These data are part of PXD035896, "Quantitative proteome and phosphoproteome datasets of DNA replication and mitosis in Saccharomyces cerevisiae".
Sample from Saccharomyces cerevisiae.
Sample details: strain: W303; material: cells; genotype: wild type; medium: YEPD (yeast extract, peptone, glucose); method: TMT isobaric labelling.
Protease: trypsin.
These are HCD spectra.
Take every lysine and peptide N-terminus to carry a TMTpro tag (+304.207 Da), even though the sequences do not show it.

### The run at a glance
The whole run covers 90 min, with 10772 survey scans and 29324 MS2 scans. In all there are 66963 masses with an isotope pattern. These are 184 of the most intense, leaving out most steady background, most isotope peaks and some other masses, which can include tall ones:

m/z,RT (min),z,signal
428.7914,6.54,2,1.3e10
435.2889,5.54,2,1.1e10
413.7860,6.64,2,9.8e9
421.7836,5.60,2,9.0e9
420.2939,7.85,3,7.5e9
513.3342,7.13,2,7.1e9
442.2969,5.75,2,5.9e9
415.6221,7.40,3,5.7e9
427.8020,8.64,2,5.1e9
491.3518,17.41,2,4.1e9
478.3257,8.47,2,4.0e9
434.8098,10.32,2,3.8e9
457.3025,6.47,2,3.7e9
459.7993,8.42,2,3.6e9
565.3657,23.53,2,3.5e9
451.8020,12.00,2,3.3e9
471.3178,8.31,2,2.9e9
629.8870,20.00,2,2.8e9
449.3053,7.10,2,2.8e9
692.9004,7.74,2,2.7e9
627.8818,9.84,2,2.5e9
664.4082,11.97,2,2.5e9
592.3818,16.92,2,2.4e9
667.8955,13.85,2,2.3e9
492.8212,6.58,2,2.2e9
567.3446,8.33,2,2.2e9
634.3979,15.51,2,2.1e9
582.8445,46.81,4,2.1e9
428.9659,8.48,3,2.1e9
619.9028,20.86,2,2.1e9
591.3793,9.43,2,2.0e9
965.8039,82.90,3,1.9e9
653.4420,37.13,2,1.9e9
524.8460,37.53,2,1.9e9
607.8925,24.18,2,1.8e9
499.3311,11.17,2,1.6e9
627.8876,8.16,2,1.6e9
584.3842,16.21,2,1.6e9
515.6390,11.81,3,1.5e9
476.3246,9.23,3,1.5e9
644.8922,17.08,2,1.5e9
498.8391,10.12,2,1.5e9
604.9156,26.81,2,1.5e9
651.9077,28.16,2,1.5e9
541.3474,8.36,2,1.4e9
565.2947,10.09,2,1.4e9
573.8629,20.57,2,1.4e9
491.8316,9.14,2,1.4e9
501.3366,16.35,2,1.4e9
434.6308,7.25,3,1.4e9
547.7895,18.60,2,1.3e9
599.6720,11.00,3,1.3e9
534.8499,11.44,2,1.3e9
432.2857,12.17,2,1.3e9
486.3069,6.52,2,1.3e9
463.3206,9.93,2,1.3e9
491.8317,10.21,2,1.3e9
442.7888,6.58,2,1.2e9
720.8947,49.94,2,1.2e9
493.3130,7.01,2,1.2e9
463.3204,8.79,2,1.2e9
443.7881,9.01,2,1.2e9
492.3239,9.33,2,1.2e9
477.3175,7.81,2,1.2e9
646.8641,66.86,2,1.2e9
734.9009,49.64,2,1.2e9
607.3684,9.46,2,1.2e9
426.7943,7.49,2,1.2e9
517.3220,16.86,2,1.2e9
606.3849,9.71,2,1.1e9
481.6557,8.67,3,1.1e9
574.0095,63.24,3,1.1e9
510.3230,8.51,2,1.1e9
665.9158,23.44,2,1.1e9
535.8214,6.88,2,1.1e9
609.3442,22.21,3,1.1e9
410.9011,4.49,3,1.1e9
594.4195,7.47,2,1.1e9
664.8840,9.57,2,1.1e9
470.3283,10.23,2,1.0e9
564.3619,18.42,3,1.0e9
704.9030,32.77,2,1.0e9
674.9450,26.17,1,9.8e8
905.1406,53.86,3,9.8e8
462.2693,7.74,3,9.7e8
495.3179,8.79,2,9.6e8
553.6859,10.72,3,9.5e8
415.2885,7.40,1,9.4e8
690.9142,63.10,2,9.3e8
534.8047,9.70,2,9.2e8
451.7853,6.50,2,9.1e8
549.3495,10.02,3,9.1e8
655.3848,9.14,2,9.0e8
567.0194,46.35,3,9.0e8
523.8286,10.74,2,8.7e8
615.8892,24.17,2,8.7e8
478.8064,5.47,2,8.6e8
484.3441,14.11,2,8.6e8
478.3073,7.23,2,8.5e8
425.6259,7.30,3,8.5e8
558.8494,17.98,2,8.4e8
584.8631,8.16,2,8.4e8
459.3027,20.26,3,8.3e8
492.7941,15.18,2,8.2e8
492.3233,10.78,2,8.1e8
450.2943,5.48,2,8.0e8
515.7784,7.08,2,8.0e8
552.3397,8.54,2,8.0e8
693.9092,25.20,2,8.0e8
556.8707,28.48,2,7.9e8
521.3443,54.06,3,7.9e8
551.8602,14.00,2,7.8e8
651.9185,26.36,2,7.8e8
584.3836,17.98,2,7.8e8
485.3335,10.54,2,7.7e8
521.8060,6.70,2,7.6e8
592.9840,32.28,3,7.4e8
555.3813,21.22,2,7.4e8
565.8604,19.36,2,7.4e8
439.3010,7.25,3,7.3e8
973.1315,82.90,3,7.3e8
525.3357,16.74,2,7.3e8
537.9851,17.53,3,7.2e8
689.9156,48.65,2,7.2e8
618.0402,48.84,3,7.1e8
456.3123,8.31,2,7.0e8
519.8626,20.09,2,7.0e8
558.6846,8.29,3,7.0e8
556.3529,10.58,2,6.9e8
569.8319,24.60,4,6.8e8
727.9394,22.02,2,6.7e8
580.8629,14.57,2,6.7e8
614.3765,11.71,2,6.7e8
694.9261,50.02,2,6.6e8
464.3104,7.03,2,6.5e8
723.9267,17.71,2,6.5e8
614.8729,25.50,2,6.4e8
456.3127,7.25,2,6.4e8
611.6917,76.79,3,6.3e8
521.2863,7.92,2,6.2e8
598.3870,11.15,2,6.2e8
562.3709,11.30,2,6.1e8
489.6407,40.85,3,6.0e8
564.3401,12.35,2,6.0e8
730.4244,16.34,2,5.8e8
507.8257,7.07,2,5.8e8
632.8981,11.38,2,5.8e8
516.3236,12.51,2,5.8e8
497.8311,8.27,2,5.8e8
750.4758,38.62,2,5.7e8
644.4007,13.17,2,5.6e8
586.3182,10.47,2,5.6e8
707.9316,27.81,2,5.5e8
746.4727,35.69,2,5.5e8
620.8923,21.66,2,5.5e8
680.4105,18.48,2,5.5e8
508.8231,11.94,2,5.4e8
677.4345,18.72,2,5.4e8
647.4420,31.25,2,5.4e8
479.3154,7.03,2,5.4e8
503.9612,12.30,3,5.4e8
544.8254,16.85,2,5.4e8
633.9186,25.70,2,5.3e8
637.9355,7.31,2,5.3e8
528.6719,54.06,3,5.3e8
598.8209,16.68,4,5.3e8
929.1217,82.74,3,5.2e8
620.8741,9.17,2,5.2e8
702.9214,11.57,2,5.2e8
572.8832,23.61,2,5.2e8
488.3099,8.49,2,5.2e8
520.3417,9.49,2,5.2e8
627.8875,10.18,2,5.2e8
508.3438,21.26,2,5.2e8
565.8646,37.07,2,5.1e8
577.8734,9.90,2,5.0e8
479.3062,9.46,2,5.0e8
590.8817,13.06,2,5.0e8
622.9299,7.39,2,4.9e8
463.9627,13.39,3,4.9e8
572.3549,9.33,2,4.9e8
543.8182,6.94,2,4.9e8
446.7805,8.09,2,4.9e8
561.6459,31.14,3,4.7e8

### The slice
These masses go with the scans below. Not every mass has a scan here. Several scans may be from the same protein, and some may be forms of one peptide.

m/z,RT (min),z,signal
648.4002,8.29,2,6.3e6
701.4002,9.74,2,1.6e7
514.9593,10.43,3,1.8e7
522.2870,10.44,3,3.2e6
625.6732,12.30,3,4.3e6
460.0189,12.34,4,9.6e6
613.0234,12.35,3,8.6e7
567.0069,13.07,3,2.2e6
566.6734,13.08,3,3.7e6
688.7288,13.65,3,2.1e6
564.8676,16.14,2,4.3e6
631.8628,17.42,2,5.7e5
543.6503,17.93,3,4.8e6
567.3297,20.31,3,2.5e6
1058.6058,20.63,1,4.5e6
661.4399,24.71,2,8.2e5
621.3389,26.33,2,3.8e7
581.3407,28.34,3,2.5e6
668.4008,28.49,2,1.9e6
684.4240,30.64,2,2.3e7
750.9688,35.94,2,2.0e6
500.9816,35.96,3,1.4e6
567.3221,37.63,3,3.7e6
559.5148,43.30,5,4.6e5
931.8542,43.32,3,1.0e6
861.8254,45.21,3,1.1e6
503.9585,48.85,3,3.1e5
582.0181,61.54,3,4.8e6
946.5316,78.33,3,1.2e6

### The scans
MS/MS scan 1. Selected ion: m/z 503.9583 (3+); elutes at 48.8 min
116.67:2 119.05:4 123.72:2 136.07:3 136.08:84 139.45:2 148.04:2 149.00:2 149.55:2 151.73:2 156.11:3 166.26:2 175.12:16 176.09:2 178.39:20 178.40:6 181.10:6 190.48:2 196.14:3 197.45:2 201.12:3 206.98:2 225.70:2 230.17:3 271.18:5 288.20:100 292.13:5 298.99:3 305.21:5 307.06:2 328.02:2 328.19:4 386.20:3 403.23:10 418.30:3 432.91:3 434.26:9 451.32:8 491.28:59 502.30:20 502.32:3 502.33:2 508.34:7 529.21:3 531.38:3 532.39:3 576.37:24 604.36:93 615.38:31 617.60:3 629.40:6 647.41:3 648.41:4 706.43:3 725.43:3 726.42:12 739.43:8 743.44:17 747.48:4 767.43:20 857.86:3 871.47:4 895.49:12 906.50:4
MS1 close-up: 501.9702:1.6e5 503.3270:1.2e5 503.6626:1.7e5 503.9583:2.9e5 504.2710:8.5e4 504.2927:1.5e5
Peak annotations:
175.12 → y1 +R
288.20 → y2 +I
403.23 → y3 +D
502.30 → y4 +V
615.38 → y5 +L
743.44 → y6 +Q
906.50 → y7 +Y
434.26 → b1 +E
491.28 → b2 +G
604.36 → b3 +L
767.43 → b4 +Y
895.49 → b5 +Q
271.18 → y2-NH3
386.20 → y3-NH3
725.43 → y6-H2O
726.42 → y6-NH3
576.37 → a3
739.43 → a4
292.13 → internal YQ
328.19 → internal LVD
136.08 → immonium Y
305.21 → cleaved tag
Sequences that fit:
1) EGLYQLVDIR - very strong, 99%

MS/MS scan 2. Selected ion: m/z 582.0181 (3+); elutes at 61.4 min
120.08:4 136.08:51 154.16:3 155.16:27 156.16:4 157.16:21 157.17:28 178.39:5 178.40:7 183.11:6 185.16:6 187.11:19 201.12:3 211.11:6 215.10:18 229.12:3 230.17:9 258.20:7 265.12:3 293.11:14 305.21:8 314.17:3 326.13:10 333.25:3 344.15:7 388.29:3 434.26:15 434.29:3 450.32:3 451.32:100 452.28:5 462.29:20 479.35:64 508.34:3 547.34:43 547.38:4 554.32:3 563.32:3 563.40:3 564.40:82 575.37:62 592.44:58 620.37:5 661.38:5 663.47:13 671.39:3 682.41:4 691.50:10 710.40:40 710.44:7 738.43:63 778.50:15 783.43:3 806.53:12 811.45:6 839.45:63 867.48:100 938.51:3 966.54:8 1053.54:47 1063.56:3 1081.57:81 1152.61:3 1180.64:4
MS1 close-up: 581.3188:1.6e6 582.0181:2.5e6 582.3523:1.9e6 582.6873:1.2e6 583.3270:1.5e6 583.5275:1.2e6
Peak annotations:
451.32 → y1 +K
564.40 → y2 +L
547.34 → b2 +LE
839.45 → b4 +EY
1180.64 → b7 +LLD
434.29 → y1-NH3
547.38 → y2-NH3
811.45 → a4
136.08 → immonium Y
305.21 → cleaved tag
Sequences that fit:
1) LEEYLLDLK - strong, 85%
2) LEYELLDLK - very weak, 5%
The peaks leave doubt about the order of one residue pair.

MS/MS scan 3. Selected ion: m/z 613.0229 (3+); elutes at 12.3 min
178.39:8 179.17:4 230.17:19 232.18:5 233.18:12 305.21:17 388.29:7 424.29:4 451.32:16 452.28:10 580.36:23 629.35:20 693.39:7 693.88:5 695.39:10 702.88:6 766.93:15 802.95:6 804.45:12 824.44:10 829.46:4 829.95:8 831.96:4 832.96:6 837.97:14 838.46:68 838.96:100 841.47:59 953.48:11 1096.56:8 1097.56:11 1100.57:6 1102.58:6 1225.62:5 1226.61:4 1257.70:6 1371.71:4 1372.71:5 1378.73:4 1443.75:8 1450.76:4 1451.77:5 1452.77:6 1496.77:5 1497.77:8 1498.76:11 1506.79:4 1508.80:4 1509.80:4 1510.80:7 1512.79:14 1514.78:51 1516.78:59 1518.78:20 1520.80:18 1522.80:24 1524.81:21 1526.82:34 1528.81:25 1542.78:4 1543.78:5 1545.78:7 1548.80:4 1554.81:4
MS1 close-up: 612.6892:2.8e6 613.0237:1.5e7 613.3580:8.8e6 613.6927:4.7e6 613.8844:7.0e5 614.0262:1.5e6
Peak annotations:
451.32 → y1 +K
580.36 → y2 +E
695.39 → y3 +D
824.44 → y4 +E
953.48 → y5 +E
693.39 → y6(2+) +K
452.28 → b1 +F
1257.70 → b5
629.35 → b5(2+)
693.88 → b6(2+) +E
424.29 → a1
305.21 → cleaved tag
Sequences that fit:
1) FKEEDEK - strong, 90%

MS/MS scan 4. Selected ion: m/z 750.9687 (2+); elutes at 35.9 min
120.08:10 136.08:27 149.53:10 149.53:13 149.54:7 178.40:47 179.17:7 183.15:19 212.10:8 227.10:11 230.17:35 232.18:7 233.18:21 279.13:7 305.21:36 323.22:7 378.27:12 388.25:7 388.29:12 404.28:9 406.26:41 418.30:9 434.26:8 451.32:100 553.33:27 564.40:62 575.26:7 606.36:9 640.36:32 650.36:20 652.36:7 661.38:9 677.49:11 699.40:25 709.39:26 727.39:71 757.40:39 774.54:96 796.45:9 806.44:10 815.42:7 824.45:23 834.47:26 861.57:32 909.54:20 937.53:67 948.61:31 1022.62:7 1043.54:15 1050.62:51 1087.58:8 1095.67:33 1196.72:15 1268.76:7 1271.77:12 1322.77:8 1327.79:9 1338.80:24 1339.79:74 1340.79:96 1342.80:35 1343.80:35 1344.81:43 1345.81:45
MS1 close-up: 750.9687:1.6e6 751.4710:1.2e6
Peak annotations:
451.32 → y1 +K
564.40 → y2 +L
677.49 → y3 +I
774.54 → y4 +P
861.57 → y5 +S
948.61 → y6 +S
1095.67 → y7 +F
406.26 → b1 +T
553.33 → b2 +F
640.36 → b3 +S
727.39 → b4 +S
824.45 → b5 +P
937.53 → b6 +I
1050.62 → b7 +L
709.39 → b4-H2O
806.44 → b5-H2O
378.27 → a1
699.40 → a4
796.45 → a5
909.54 → a6
1022.62 → a7
120.08 → immonium F
305.21 → cleaved tag
Sequences that fit:
1) TFSSPILK - very strong, 99%

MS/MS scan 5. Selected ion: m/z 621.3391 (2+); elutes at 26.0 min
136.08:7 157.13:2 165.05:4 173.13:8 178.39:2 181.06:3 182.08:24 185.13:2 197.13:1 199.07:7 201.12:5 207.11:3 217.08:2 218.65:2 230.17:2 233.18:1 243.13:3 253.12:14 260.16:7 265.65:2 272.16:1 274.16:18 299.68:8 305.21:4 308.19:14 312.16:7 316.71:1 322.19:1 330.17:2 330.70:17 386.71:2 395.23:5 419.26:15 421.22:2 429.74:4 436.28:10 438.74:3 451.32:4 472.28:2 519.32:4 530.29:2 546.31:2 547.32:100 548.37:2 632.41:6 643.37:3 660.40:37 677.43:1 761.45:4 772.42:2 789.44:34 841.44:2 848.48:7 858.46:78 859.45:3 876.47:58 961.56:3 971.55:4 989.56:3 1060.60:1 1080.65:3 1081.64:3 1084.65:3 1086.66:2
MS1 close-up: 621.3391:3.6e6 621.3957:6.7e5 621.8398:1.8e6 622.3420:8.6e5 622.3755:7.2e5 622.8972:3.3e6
Peak annotations:
182.08 → y1 +Y
253.12 → y2 +A
419.26 → b1 +N
547.32 → b2 +Q
660.40 → b3 +L
789.44 → b4 +E
876.47 → b5 +S
989.56 → b6 +I
1060.60 → b7 +A
530.29 → b2-NH3
643.37 → b3-NH3
772.42 → b4-NH3
858.46 → b5-H2O
859.45 → b5-NH3
971.55 → b6-H2O
519.32 → a2
632.41 → a3
761.45 → a4
848.48 → a5
961.56 → a6
157.13 → internal IA-CO
173.13 → internal SI-CO
185.13 → internal IA
199.07 → internal ES-H2O
201.12 → internal SI
217.08 → internal ES
243.13 → internal LE
272.16 → internal SIA
312.16 → internal LES-H2O
330.17 → internal LES
136.08 → immonium Y
305.21 → cleaved tag
Sequences that fit:
1) NQLESIAY - very strong, 99%

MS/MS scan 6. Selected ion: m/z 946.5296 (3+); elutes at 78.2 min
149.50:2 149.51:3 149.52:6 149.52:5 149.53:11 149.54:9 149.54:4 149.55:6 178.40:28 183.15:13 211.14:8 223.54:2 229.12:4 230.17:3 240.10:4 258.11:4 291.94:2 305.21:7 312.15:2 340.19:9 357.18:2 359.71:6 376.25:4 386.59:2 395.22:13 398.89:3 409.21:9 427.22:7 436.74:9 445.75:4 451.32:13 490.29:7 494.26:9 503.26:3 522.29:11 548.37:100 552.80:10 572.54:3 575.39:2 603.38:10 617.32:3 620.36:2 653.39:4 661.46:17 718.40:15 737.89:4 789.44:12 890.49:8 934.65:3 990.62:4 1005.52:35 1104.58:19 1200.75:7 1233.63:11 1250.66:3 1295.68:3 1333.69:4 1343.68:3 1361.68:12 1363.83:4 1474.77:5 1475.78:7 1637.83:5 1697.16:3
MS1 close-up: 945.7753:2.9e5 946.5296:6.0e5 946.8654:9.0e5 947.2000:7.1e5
Peak annotations:
451.32 → y1 +K
548.37 → y2 +P
661.46 → y3 +I
990.62 → y6 +ESI
1200.75 → y8 +PI
376.25 → b1 +A
490.29 → b2 +N
603.38 → b3 +I
718.40 → b4 +D
789.44 → b5 +A
890.49 → b6 +T
1005.52 → b7 +D
1104.58 → b8 +V
1233.63 → b9 +E
1361.68 → b10 +Q
1474.77 → b11 +I
1637.83 → b12 +Y
1343.68 → b10-H2O
575.39 → a3
1333.69 → a10
183.15 → internal PI-CO
211.14 → internal PI
229.12 → internal ID
240.10 → internal EQ-H2O
258.11 → internal EQ
340.19 → internal PIE
357.18 → internal VEQ
427.22 → internal PIES
653.39 → internal PIESII
305.21 → cleaved tag
1475.78 → b11 iso1
Sequences that fit:
1) ANIDATDVEQIYPIESIIPK - very strong, 99%

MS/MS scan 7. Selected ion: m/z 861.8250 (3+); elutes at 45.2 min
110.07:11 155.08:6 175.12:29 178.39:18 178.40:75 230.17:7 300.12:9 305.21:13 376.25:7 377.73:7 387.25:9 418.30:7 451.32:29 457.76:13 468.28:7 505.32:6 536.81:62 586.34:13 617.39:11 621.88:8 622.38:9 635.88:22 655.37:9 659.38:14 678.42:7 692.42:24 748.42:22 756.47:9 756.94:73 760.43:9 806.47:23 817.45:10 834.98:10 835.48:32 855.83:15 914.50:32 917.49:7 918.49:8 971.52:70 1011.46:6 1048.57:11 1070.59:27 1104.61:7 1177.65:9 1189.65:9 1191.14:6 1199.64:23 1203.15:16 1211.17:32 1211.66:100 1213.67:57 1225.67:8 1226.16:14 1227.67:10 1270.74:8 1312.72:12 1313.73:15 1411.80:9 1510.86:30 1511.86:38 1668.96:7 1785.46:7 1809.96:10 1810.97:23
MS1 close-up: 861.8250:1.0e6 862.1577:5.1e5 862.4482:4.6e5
Peak annotations:
175.12 → y1 +R
659.38 → y6
760.43 → y7 +T
817.45 → y8 +G
914.50 → y9 +P
457.76 → y9(2+)
971.52 → y10 +G
1070.59 → y11 +V
1199.64 → y12 +E
1312.72 → y13 +L
1411.80 → y14 +V
1510.86 → y15 +V
1809.96 → y18 +PSD
376.25 → b1 +A
617.39 → b3 +QI
387.25 → b4(2+) +R
536.81 → b7(2+) +PSD
586.34 → b8(2+) +V
1270.74 → b9 +V
635.88 → b9(2+)
692.42 → b10(2+) +L
756.94 → b11(2+) +E
806.47 → b12(2+) +V
1668.96 → b13 +G
834.98 → b13(2+)
756.47 → b4-NH3
748.42 → b11-NH3(2+)
155.08 → internal GP
300.12 → internal PSD
305.21 → cleaved tag
835.48 → b13(2+) iso1
1313.73 → y13 iso1
1511.86 → y15 iso1
1810.97 → y18 iso1
Sequences that fit:
1) AQIRPSDVVLEVGPGTGNLTVR with an M+1 precursor - very strong, 99%

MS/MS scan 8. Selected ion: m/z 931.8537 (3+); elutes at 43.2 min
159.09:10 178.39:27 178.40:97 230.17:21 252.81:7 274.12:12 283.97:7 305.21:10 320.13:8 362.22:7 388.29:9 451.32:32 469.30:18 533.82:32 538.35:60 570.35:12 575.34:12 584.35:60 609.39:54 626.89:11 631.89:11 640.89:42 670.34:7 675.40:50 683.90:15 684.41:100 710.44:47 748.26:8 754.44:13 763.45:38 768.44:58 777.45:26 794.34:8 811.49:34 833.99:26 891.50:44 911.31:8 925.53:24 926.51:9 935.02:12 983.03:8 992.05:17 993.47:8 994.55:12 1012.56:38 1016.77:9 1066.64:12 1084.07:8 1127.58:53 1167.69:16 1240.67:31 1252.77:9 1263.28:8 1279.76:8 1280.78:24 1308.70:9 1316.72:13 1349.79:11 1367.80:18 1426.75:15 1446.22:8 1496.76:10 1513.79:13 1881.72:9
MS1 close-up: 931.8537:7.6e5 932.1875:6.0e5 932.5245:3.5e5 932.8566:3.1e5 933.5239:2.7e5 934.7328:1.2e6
Peak annotations:
451.32 → y1 +K
538.35 → y2 +S
609.39 → y3 +A
710.44 → y4 +T
811.49 → y5 +T
925.53 → y6 +N
1012.56 → y7 +S
1127.58 → y8 +D
1240.67 → y9 +L
1426.75 → y10 +W
1513.79 → y11 +S
469.30 → b3(2+) +KAE
1066.64 → b4 +E
533.82 → b4(2+)
1167.69 → b5 +T
584.35 → b5(2+)
1280.78 → b6 +I
640.89 → b6(2+)
1367.80 → b7 +S
684.41 → b7(2+)
777.45 → b8(2+) +W
833.99 → b9(2+) +L
891.50 → b10(2+) +D
935.02 → b11(2+) +S
992.05 → b12(2+) +N
994.55 → y7-H2O
1496.76 → y11-NH3
575.34 → b5-H2O(2+)
631.89 → b6-H2O(2+)
1349.79 → b7-H2O
675.40 → b7-H2O(2+)
768.44 → b8-H2O(2+)
926.51 → b11-NH3(2+)
983.03 → b12-H2O(2+)
1084.07 → b14-H2O(2+)
1252.77 → a6
274.12 → internal SW
159.09 → immonium W
305.21 → cleaved tag
Sequences that fit:
1) KAEETISWLDSNTTASK - very strong, 99%

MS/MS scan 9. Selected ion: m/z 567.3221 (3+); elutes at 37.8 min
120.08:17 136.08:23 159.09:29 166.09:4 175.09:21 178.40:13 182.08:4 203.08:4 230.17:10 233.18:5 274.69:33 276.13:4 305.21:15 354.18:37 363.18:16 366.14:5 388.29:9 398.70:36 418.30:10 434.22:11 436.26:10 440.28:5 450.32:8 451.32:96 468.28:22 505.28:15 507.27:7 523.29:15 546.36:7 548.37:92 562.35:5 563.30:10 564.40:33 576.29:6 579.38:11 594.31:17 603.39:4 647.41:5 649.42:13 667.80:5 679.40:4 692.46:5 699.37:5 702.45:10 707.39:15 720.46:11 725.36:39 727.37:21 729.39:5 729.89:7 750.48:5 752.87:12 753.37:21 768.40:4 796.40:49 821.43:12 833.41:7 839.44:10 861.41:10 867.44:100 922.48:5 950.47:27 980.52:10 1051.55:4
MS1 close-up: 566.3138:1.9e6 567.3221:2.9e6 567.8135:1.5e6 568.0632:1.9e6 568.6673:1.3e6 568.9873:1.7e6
Peak annotations:
451.32 → y1 +K
564.40 → y2 +I
750.48 → y3 +W
507.27 → b2 +SD
594.31 → b3 +S
707.39 → b4 +L
821.43 → b5 +N
950.47 → b6 +E
576.29 → b3-H2O
679.40 → a4
922.48 → a6
159.09 → immonium W
305.21 → cleaved tag
Sequences that fit:
1) SDSLNEWIK - very strong, 99%

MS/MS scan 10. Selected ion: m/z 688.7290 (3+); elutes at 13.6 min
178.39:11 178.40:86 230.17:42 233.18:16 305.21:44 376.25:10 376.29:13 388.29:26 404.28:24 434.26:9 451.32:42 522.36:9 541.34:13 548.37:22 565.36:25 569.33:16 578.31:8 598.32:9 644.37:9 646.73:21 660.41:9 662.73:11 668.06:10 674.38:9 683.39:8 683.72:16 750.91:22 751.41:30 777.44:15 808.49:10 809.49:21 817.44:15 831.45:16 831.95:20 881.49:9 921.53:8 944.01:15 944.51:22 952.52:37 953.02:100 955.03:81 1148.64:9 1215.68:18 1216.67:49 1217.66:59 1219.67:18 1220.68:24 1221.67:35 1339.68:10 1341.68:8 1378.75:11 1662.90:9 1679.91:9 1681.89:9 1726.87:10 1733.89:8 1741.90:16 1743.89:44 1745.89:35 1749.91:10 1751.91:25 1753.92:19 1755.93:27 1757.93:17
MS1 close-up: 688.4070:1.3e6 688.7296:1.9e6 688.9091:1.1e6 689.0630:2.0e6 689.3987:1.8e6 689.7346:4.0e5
Peak annotations:
451.32 → y1 +K
565.36 → y2 +N
777.44 → y4 +PD
404.28 → b1 +V
644.37 → b9(2+)
376.29 → a1
305.21 → cleaved tag
Sequences that fit:
1) VNGIVETNRPDNK - strong, 90%

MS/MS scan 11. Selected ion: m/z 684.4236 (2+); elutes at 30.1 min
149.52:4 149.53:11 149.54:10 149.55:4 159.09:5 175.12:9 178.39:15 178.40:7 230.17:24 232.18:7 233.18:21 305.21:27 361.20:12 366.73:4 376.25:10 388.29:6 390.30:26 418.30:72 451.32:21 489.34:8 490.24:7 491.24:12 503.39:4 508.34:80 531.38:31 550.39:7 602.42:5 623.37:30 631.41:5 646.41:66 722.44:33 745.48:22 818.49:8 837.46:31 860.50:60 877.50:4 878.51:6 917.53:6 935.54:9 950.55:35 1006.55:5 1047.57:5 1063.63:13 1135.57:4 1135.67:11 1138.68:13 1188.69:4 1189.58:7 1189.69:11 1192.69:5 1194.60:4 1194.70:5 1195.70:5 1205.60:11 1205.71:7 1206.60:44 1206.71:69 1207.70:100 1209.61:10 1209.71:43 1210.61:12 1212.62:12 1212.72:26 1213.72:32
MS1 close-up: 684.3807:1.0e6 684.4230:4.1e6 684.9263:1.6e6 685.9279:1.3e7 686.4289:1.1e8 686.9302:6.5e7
Peak annotations:
451.32 → y1 +K
508.34 → y2 +G
623.37 → y3 +D
722.44 → y4 +V
837.46 → y5 +D
950.55 → y6 +I
418.30 → b1 +L
531.38 → b2 +I
646.41 → b3 +D
745.48 → b4 +V
860.50 → b5 +D
917.53 → b6 +G
390.30 → a1
503.39 → a2
305.21 → cleaved tag
Sequences that fit:
1) LIDVDGK - very strong, 99%

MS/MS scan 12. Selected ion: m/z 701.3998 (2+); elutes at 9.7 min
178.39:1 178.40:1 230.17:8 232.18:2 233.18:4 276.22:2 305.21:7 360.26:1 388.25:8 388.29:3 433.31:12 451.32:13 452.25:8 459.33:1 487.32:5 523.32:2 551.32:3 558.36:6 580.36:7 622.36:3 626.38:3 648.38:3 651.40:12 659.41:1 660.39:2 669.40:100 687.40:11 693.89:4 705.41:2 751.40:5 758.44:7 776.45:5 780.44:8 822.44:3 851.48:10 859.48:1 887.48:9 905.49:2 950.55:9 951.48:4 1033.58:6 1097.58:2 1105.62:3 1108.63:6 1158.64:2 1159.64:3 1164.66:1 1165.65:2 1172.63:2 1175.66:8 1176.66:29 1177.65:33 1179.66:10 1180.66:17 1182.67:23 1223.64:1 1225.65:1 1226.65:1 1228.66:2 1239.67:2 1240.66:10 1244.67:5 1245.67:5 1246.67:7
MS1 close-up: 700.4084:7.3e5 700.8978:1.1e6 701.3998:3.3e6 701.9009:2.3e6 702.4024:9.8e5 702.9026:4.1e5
Peak annotations:
451.32 → y1 +K
580.36 → y2 +E
651.40 → y3 +A
780.44 → y4 +E
851.48 → y5 +A
950.55 → y6 +V
452.25 → b1 +M(ox)
551.32 → b2 +V
622.36 → b3 +A
751.40 → b4 +E
822.44 → b5 +A
951.48 → b6 +E
433.31 → y1-H2O
487.32 → b2-CH4SO
558.36 → b3-CH4SO
687.40 → b4-CH4SO
758.44 → b5-CH4SO
887.48 → b6-CH4SO
523.32 → a2
669.40 → p-CH4SO(2+)
305.21 → cleaved tag
Sequences that fit:
1) M(ox)VAEAEK - very strong, 99%

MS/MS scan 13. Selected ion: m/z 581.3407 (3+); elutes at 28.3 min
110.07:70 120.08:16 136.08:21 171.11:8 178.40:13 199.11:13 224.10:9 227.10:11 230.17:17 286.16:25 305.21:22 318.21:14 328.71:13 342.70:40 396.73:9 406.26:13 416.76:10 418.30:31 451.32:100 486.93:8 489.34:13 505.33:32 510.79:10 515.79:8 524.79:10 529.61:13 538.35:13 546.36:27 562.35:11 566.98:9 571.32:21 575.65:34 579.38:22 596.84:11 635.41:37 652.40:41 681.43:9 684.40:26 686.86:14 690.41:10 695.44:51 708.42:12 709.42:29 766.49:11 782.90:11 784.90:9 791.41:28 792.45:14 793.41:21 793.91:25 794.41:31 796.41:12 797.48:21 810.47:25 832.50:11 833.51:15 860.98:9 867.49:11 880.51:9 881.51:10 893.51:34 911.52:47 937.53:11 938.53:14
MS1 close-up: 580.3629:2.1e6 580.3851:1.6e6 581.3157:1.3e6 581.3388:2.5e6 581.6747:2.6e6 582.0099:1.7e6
Peak annotations:
451.32 → y1 +K
579.38 → y2 +Q
708.42 → y3 +E
406.26 → b1 +T
505.33 → b2 +V
652.40 → b3 +F
880.51 → b5 +ID
937.53 → b6 +G
562.35 → y2-NH3
690.41 → y3-H2O
120.08 → immonium F
305.21 → cleaved tag
Sequences that fit:
1) TVFIDGPEQK - strong, 90%

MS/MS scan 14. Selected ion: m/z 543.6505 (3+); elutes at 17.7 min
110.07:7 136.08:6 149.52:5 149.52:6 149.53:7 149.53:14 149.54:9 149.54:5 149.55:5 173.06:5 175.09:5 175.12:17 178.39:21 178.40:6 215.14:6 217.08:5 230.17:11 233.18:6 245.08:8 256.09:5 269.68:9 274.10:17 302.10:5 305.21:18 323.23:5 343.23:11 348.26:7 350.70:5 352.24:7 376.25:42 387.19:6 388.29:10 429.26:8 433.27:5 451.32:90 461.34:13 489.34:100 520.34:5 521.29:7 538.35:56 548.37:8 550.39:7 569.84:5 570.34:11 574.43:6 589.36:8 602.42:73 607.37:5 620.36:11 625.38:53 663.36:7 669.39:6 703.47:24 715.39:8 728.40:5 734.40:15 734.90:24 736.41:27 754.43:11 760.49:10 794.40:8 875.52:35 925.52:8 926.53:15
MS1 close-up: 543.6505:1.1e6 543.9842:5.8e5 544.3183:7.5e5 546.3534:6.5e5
Peak annotations:
451.32 → y1 +K
538.35 → y2 +S
269.68 → y2(2+)
625.38 → y3 +S
754.43 → y4 +E
376.25 → b1 +A
489.34 → b2 +I
602.42 → b3 +L
703.47 → b4 +T
760.49 → b5 +G
875.52 → b6 +D
520.34 → y2-H2O
607.37 → y3-H2O
736.41 → y4-H2O
348.26 → a1
461.34 → a2
574.43 → a3
173.06 → internal GD
215.14 → internal LT
217.08 → internal ES
245.08 → internal DE
256.09 → internal TGD-H2O
274.10 → internal TGD
302.10 → internal GDE
387.19 → internal LTGD
305.21 → cleaved tag
Sequences that fit:
1) AILTGDESSK - very strong, 99%

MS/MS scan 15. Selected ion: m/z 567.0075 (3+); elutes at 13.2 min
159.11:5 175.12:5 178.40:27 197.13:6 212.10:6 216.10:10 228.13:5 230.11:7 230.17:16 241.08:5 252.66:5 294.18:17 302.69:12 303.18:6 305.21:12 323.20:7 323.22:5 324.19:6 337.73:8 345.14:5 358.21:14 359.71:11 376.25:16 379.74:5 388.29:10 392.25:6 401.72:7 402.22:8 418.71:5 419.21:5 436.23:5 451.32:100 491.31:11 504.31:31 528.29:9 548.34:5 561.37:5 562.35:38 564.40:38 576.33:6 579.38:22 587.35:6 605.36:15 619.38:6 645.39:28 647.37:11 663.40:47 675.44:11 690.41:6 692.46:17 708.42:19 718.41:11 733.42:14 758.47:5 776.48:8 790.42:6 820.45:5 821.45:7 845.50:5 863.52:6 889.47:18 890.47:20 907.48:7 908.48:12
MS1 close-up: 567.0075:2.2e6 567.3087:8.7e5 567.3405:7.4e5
Peak annotations:
451.32 → y1 +K
564.40 → y2 +L
692.46 → y3 +Q
376.25 → b1 +A
504.31 → b2 +Q
605.36 → b3 +T
733.42 → b4 +Q
820.45 → b5 +S
907.48 → b6 +S
675.44 → y3-NH3
587.35 → b3-H2O
889.47 → b6-H2O
305.21 → cleaved tag
821.45 → b5 iso1
890.47 → b6-H2O iso1
908.48 → b6 iso1
Sequences that fit:
1) AQTQSSVQLK with an M+1 precursor - very strong, 99%

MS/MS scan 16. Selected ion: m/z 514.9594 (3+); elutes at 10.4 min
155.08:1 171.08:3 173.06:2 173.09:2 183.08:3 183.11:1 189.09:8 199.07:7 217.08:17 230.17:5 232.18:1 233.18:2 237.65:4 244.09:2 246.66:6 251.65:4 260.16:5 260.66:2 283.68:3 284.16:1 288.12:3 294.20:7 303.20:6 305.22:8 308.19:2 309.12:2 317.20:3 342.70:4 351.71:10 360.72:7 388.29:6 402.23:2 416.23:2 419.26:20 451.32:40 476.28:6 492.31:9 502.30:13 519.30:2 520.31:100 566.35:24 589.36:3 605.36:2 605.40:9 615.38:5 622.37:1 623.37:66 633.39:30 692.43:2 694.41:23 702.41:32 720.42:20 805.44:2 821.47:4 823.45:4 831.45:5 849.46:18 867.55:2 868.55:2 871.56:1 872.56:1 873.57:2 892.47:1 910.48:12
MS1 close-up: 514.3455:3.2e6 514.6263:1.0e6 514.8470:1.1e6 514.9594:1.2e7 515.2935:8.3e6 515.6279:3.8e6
Peak annotations:
451.32 → y1 +K
566.35 → y2 +D
283.68 → y2(2+)
623.37 → y3 +G
694.41 → y4 +A
823.45 → y5 +E
910.48 → y6 +S
419.26 → b1 +N
520.31 → b2 +T
633.39 → b3 +I
720.42 → b4 +S
849.46 → b5 +E
605.36 → y3-H2O
805.44 → y5-H2O
892.47 → y6-H2O
502.30 → b2-H2O
615.38 → b3-H2O
702.41 → b4-H2O
831.45 → b5-H2O
492.31 → a2
605.40 → a3
692.43 → a4
821.47 → a5
173.06 → internal GD
189.09 → internal SE-CO
199.07 → internal SE-H2O
217.08 → internal SE
244.09 → internal AGD
288.12 → internal SEA
305.22 → cleaved tag
Sequences that fit:
1) NTISEAGDK - very strong, 99%

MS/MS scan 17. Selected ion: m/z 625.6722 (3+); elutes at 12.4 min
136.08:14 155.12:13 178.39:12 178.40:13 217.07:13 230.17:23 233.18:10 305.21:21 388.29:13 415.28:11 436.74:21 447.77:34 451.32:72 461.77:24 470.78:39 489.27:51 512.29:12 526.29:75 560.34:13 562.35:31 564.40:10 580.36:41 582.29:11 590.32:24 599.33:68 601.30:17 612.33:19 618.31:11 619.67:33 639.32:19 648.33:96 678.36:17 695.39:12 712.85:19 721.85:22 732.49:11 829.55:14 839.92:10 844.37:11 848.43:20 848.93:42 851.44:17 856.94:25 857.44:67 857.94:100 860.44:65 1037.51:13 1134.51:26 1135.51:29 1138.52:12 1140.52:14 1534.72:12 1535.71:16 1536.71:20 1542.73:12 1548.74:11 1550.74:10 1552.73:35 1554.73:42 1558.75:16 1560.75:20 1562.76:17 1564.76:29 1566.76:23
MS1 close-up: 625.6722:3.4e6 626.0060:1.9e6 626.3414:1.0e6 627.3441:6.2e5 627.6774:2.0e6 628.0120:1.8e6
Peak annotations: -
Sequences that fit: unassigned

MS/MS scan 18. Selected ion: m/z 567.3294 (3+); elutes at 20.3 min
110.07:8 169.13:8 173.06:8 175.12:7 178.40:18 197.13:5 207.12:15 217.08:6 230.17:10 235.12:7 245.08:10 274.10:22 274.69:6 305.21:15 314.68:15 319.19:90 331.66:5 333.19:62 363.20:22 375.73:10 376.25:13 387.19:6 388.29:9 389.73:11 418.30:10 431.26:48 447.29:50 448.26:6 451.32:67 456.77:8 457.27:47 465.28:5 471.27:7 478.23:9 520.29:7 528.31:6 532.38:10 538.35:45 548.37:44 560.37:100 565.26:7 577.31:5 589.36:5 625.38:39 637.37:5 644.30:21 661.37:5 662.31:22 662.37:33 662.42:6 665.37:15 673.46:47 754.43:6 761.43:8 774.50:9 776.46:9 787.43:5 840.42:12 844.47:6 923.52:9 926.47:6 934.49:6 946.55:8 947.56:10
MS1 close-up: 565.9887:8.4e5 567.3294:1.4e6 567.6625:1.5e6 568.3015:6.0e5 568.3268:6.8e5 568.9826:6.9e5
Against scan 14, this peptide measures about 71.04 Da heavier. Shared peaks include that scan's b1, y1, y2, y3 and y4. Shifted by that mass: that scan's b2 to 560.37 (b3 here), b3 to 673.46 (b4 here), b4 to 774.50 (b5 here), b6 to 946.55 (b7 here).
Peak annotations:
451.32 → y1 +K
538.35 → y2 +S
625.38 → y3 +S
754.43 → y4 +E
926.47 → y6 +GD
376.25 → b1 +A
447.29 → b2 +A
560.37 → b3 +I
673.46 → b4 +L
774.50 → b5 +T
946.55 → b7 +GD
532.38 → a3
274.10 → internal TGD
387.19 → internal LTGD
305.21 → cleaved tag
Sequences that fit:
1) AAILTGDESSK - very strong, 99%

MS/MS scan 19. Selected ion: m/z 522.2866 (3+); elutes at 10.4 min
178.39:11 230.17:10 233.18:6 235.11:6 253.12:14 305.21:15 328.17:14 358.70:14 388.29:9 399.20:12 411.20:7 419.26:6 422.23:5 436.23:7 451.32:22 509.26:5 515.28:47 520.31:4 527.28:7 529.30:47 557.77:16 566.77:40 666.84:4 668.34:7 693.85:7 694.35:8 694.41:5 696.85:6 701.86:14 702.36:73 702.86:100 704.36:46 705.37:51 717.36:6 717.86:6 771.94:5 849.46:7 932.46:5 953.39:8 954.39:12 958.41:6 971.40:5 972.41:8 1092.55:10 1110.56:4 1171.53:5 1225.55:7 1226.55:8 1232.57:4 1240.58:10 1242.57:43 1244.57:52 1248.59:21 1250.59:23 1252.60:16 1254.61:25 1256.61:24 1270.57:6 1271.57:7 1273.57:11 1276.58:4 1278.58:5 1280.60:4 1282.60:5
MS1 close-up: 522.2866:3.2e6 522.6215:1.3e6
Peak annotations:
451.32 → y1 +K
358.70 → y4(2+) +AGD(na)
932.46 → y6 +SE
419.26 → b1 +N
520.31 → b2 +T
849.46 → b5 +ISE
305.21 → cleaved tag
Sequences that fit:
1) NTISEAGDK with a sodium ion in place of a proton (+21.982 Da); the site is not settled - weak, 40%
2) something unlisted - weak, 60%

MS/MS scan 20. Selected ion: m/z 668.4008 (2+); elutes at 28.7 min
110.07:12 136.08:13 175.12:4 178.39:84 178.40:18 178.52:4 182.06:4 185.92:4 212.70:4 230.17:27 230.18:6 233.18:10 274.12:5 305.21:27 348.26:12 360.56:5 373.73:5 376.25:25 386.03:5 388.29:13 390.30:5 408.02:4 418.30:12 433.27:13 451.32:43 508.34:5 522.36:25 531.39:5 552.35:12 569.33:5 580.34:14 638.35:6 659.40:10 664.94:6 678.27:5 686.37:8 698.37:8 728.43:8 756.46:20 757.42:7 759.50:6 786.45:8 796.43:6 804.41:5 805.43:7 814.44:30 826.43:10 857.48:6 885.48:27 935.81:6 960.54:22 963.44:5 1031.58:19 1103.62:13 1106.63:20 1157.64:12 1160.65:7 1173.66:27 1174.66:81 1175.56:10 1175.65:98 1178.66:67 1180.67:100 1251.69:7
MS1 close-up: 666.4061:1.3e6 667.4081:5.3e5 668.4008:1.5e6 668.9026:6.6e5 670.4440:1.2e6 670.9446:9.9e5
Peak annotations:
451.32 → y1 +K
522.36 → y2 +A
756.46 → y4 +SF
960.54 → y6 +GF
376.25 → b1 +A
433.27 → b2 +G
580.34 → b3 +F
814.44 → b5 +SF
885.48 → b6 +A
796.43 → b5-H2O
348.26 → a1
552.35 → a3
786.45 → a5
659.40 → p-H2O(2+)
305.21 → cleaved tag
Sequences that fit:
1) AGFSFAK - weak, 55%
2) something unlisted - weak, 45%

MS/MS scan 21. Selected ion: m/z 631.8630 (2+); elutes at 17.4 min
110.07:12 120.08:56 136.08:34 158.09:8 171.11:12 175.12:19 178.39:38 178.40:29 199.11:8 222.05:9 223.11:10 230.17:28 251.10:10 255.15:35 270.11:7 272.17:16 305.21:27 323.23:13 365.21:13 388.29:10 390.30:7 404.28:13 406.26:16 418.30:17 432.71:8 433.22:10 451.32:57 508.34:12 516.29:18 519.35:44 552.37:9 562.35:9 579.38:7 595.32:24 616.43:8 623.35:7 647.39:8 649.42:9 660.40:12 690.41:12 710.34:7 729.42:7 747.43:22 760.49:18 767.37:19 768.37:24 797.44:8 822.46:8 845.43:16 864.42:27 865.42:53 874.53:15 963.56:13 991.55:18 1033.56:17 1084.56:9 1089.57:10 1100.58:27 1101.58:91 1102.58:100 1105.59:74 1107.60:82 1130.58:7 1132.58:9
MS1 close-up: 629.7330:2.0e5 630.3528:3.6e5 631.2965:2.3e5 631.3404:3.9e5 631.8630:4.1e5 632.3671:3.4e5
Peak annotations:
175.12 → y1 +R
272.17 → y2 +P
516.29 → y4 +PF
845.43 → y7 +QNS
418.30 → b1 +L
660.40 → b3 +QN
747.43 → b4 +S
991.55 → b6 +PF
158.09 → y1-NH3
255.15 → y2-NH3
729.42 → b4-H2O
390.30 → a1
963.56 → a6
623.35 → p-NH3(2+)
120.08 → immonium F
305.21 → cleaved tag
Sequences that fit:
1) LQNSPFPR - strong, 95%

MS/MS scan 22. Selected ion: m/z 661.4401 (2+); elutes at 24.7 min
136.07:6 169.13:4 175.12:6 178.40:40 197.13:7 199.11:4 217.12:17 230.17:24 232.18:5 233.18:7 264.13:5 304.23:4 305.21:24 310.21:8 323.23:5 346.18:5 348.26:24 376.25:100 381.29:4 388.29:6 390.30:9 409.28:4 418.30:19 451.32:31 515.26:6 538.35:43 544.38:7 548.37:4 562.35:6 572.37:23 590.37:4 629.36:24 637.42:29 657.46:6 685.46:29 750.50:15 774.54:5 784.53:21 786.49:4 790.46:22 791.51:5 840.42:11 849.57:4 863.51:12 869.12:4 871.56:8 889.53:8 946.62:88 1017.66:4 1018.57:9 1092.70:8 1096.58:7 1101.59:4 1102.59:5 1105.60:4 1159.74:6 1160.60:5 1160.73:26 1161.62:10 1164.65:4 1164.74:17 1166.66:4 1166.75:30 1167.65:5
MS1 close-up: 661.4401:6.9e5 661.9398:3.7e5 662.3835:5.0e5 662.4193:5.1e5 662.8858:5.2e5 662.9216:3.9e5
Peak annotations:
451.32 → y1 +K
538.35 → y2 +S
637.42 → y3 +V
750.50 → y4 +L
849.57 → y5 +V
946.62 → y6 +P
376.25 → b1 +A
572.37 → b3 +PV
685.46 → b4 +L
784.53 → b5 +V
871.56 → b6 +S
348.26 → a1
544.38 → a3
657.46 → a4
169.13 → internal PV-CO
197.13 → internal PV
310.21 → internal PVL
409.28 → internal PVLV
305.21 → cleaved tag
Sequences that fit:
1) APVLVSK - very strong, 99%

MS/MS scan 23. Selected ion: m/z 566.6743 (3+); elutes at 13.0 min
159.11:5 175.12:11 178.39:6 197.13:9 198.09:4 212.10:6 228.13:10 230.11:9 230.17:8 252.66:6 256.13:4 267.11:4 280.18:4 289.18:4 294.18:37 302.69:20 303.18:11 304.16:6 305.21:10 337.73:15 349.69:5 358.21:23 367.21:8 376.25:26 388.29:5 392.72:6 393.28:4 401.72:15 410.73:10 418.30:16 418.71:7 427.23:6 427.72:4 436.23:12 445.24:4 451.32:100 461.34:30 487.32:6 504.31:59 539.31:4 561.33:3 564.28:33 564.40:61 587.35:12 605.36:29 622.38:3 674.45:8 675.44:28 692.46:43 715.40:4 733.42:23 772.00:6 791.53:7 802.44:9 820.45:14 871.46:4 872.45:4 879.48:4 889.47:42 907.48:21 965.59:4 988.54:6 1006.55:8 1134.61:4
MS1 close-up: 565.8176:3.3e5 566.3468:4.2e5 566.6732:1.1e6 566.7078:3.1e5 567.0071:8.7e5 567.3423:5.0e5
Peak annotations:
451.32 → y1 +K
564.40 → y2 +L
692.46 → y3 +Q
791.53 → y4 +V
965.59 → y6 +SS
376.25 → b1 +A
504.31 → b2 +Q
605.36 → b3 +T
733.42 → b4 +Q
820.45 → b5 +S
907.48 → b6 +S
1006.55 → b7 +V
1134.61 → b8 +Q
674.45 → y3-H2O
675.44 → y3-NH3
587.35 → b3-H2O
715.40 → b4-H2O
802.44 → b5-H2O
889.47 → b6-H2O
988.54 → b7-H2O
879.48 → a6
212.10 → internal QT-H2O
228.13 → internal VQ
230.11 → internal QT
305.21 → cleaved tag
Sequences that fit:
1) AQTQSSVQLK - very strong, 99%

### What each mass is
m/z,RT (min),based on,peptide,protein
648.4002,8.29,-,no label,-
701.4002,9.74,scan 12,M(ox)VAEAEK,SSA1 (or a close relative)
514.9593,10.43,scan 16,NTISEAGDK,SSA1 (or a close relative)
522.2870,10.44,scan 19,"NTISEAGDK plus a sodium ion in place of a proton (+21.982 Da), site not determined (only a guess)","SSA1 (or a close relative), if the peptide is right"
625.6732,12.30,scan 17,no label,-
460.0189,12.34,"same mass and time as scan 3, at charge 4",FKEEDEK,SSA1 (or a close relative)
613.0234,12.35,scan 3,FKEEDEK,SSA1 (or a close relative)
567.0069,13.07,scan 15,AQTQSSVQLK with an M+1 precursor,MIG1
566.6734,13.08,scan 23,AQTQSSVQLK,MIG1
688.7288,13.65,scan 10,VNGIVETNRPDNK,RPN7
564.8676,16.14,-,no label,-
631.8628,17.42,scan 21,LQNSPFPR,KEL1
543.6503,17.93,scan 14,AILTGDESSK,SSA1 (or a close relative)
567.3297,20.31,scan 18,AAILTGDESSK,SSA1 (or a close relative)
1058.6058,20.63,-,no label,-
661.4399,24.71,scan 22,APVLVSK,RPA49
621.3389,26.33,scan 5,NQLESIAY,SSA1 (or a close relative)
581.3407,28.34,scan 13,TVFIDGPEQK,MIG1
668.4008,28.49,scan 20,AGFSFAK (uncertain),"KEL1, if the peptide is right"
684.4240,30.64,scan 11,LIDVDGK,SSA1 (or a close relative)
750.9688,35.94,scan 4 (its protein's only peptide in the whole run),TFSSPILK,RXT2 (rests on one peptide)
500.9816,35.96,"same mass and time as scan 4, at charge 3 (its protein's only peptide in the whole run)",TFSSPILK,RXT2 (rests on one peptide)
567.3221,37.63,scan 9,SDSLNEWIK,RPN7
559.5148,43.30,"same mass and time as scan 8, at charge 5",KAEETISWLDSNTTASK,SSA1
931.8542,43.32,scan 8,KAEETISWLDSNTTASK,SSA1
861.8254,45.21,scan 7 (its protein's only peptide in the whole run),AQIRPSDVVLEVGPGTGNLTVR with an M+1 precursor,DIM1 (rests on one peptide)
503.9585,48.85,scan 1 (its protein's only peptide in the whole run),EGLYQLVDIR,POM152 (rests on one peptide)
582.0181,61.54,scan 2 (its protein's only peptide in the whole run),LEEYLLDLK,NCR1 (rests on one peptide)
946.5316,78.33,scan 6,ANIDATDVEQIYPIESIIPK,RPA49

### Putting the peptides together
- Scans 3, 5, 8, 11, 12, 14, 16 and 18: 8 peptides of Heat shock protein SSA1 (SSA1, P10591). These scans cover residues 92-98, 374-384, 515-528, 537-544, 548-556 and 568-584 of its 642 residues. 7 of the peptides could also come from a close relative. Scan 19 may belong here too.
- Scans 6 and 22: 2 peptides of DNA-directed RNA polymerase I subunit RPA49 (RPA49, Q01080). These scans cover residues 93-99 and 191-210 of its 415 residues.
- Scans 9 and 10: 2 peptides of 26S proteasome regulatory subunit RPN7 (RPN7, Q06103). These scans cover residues 85-93 and 384-396 of its 429 residues.
- Scans 13, 15 and 23: 2 peptides of Regulatory protein MIG1 (MIG1, P27705). These scans cover residues 245-254 and 298-307 of its 504 residues.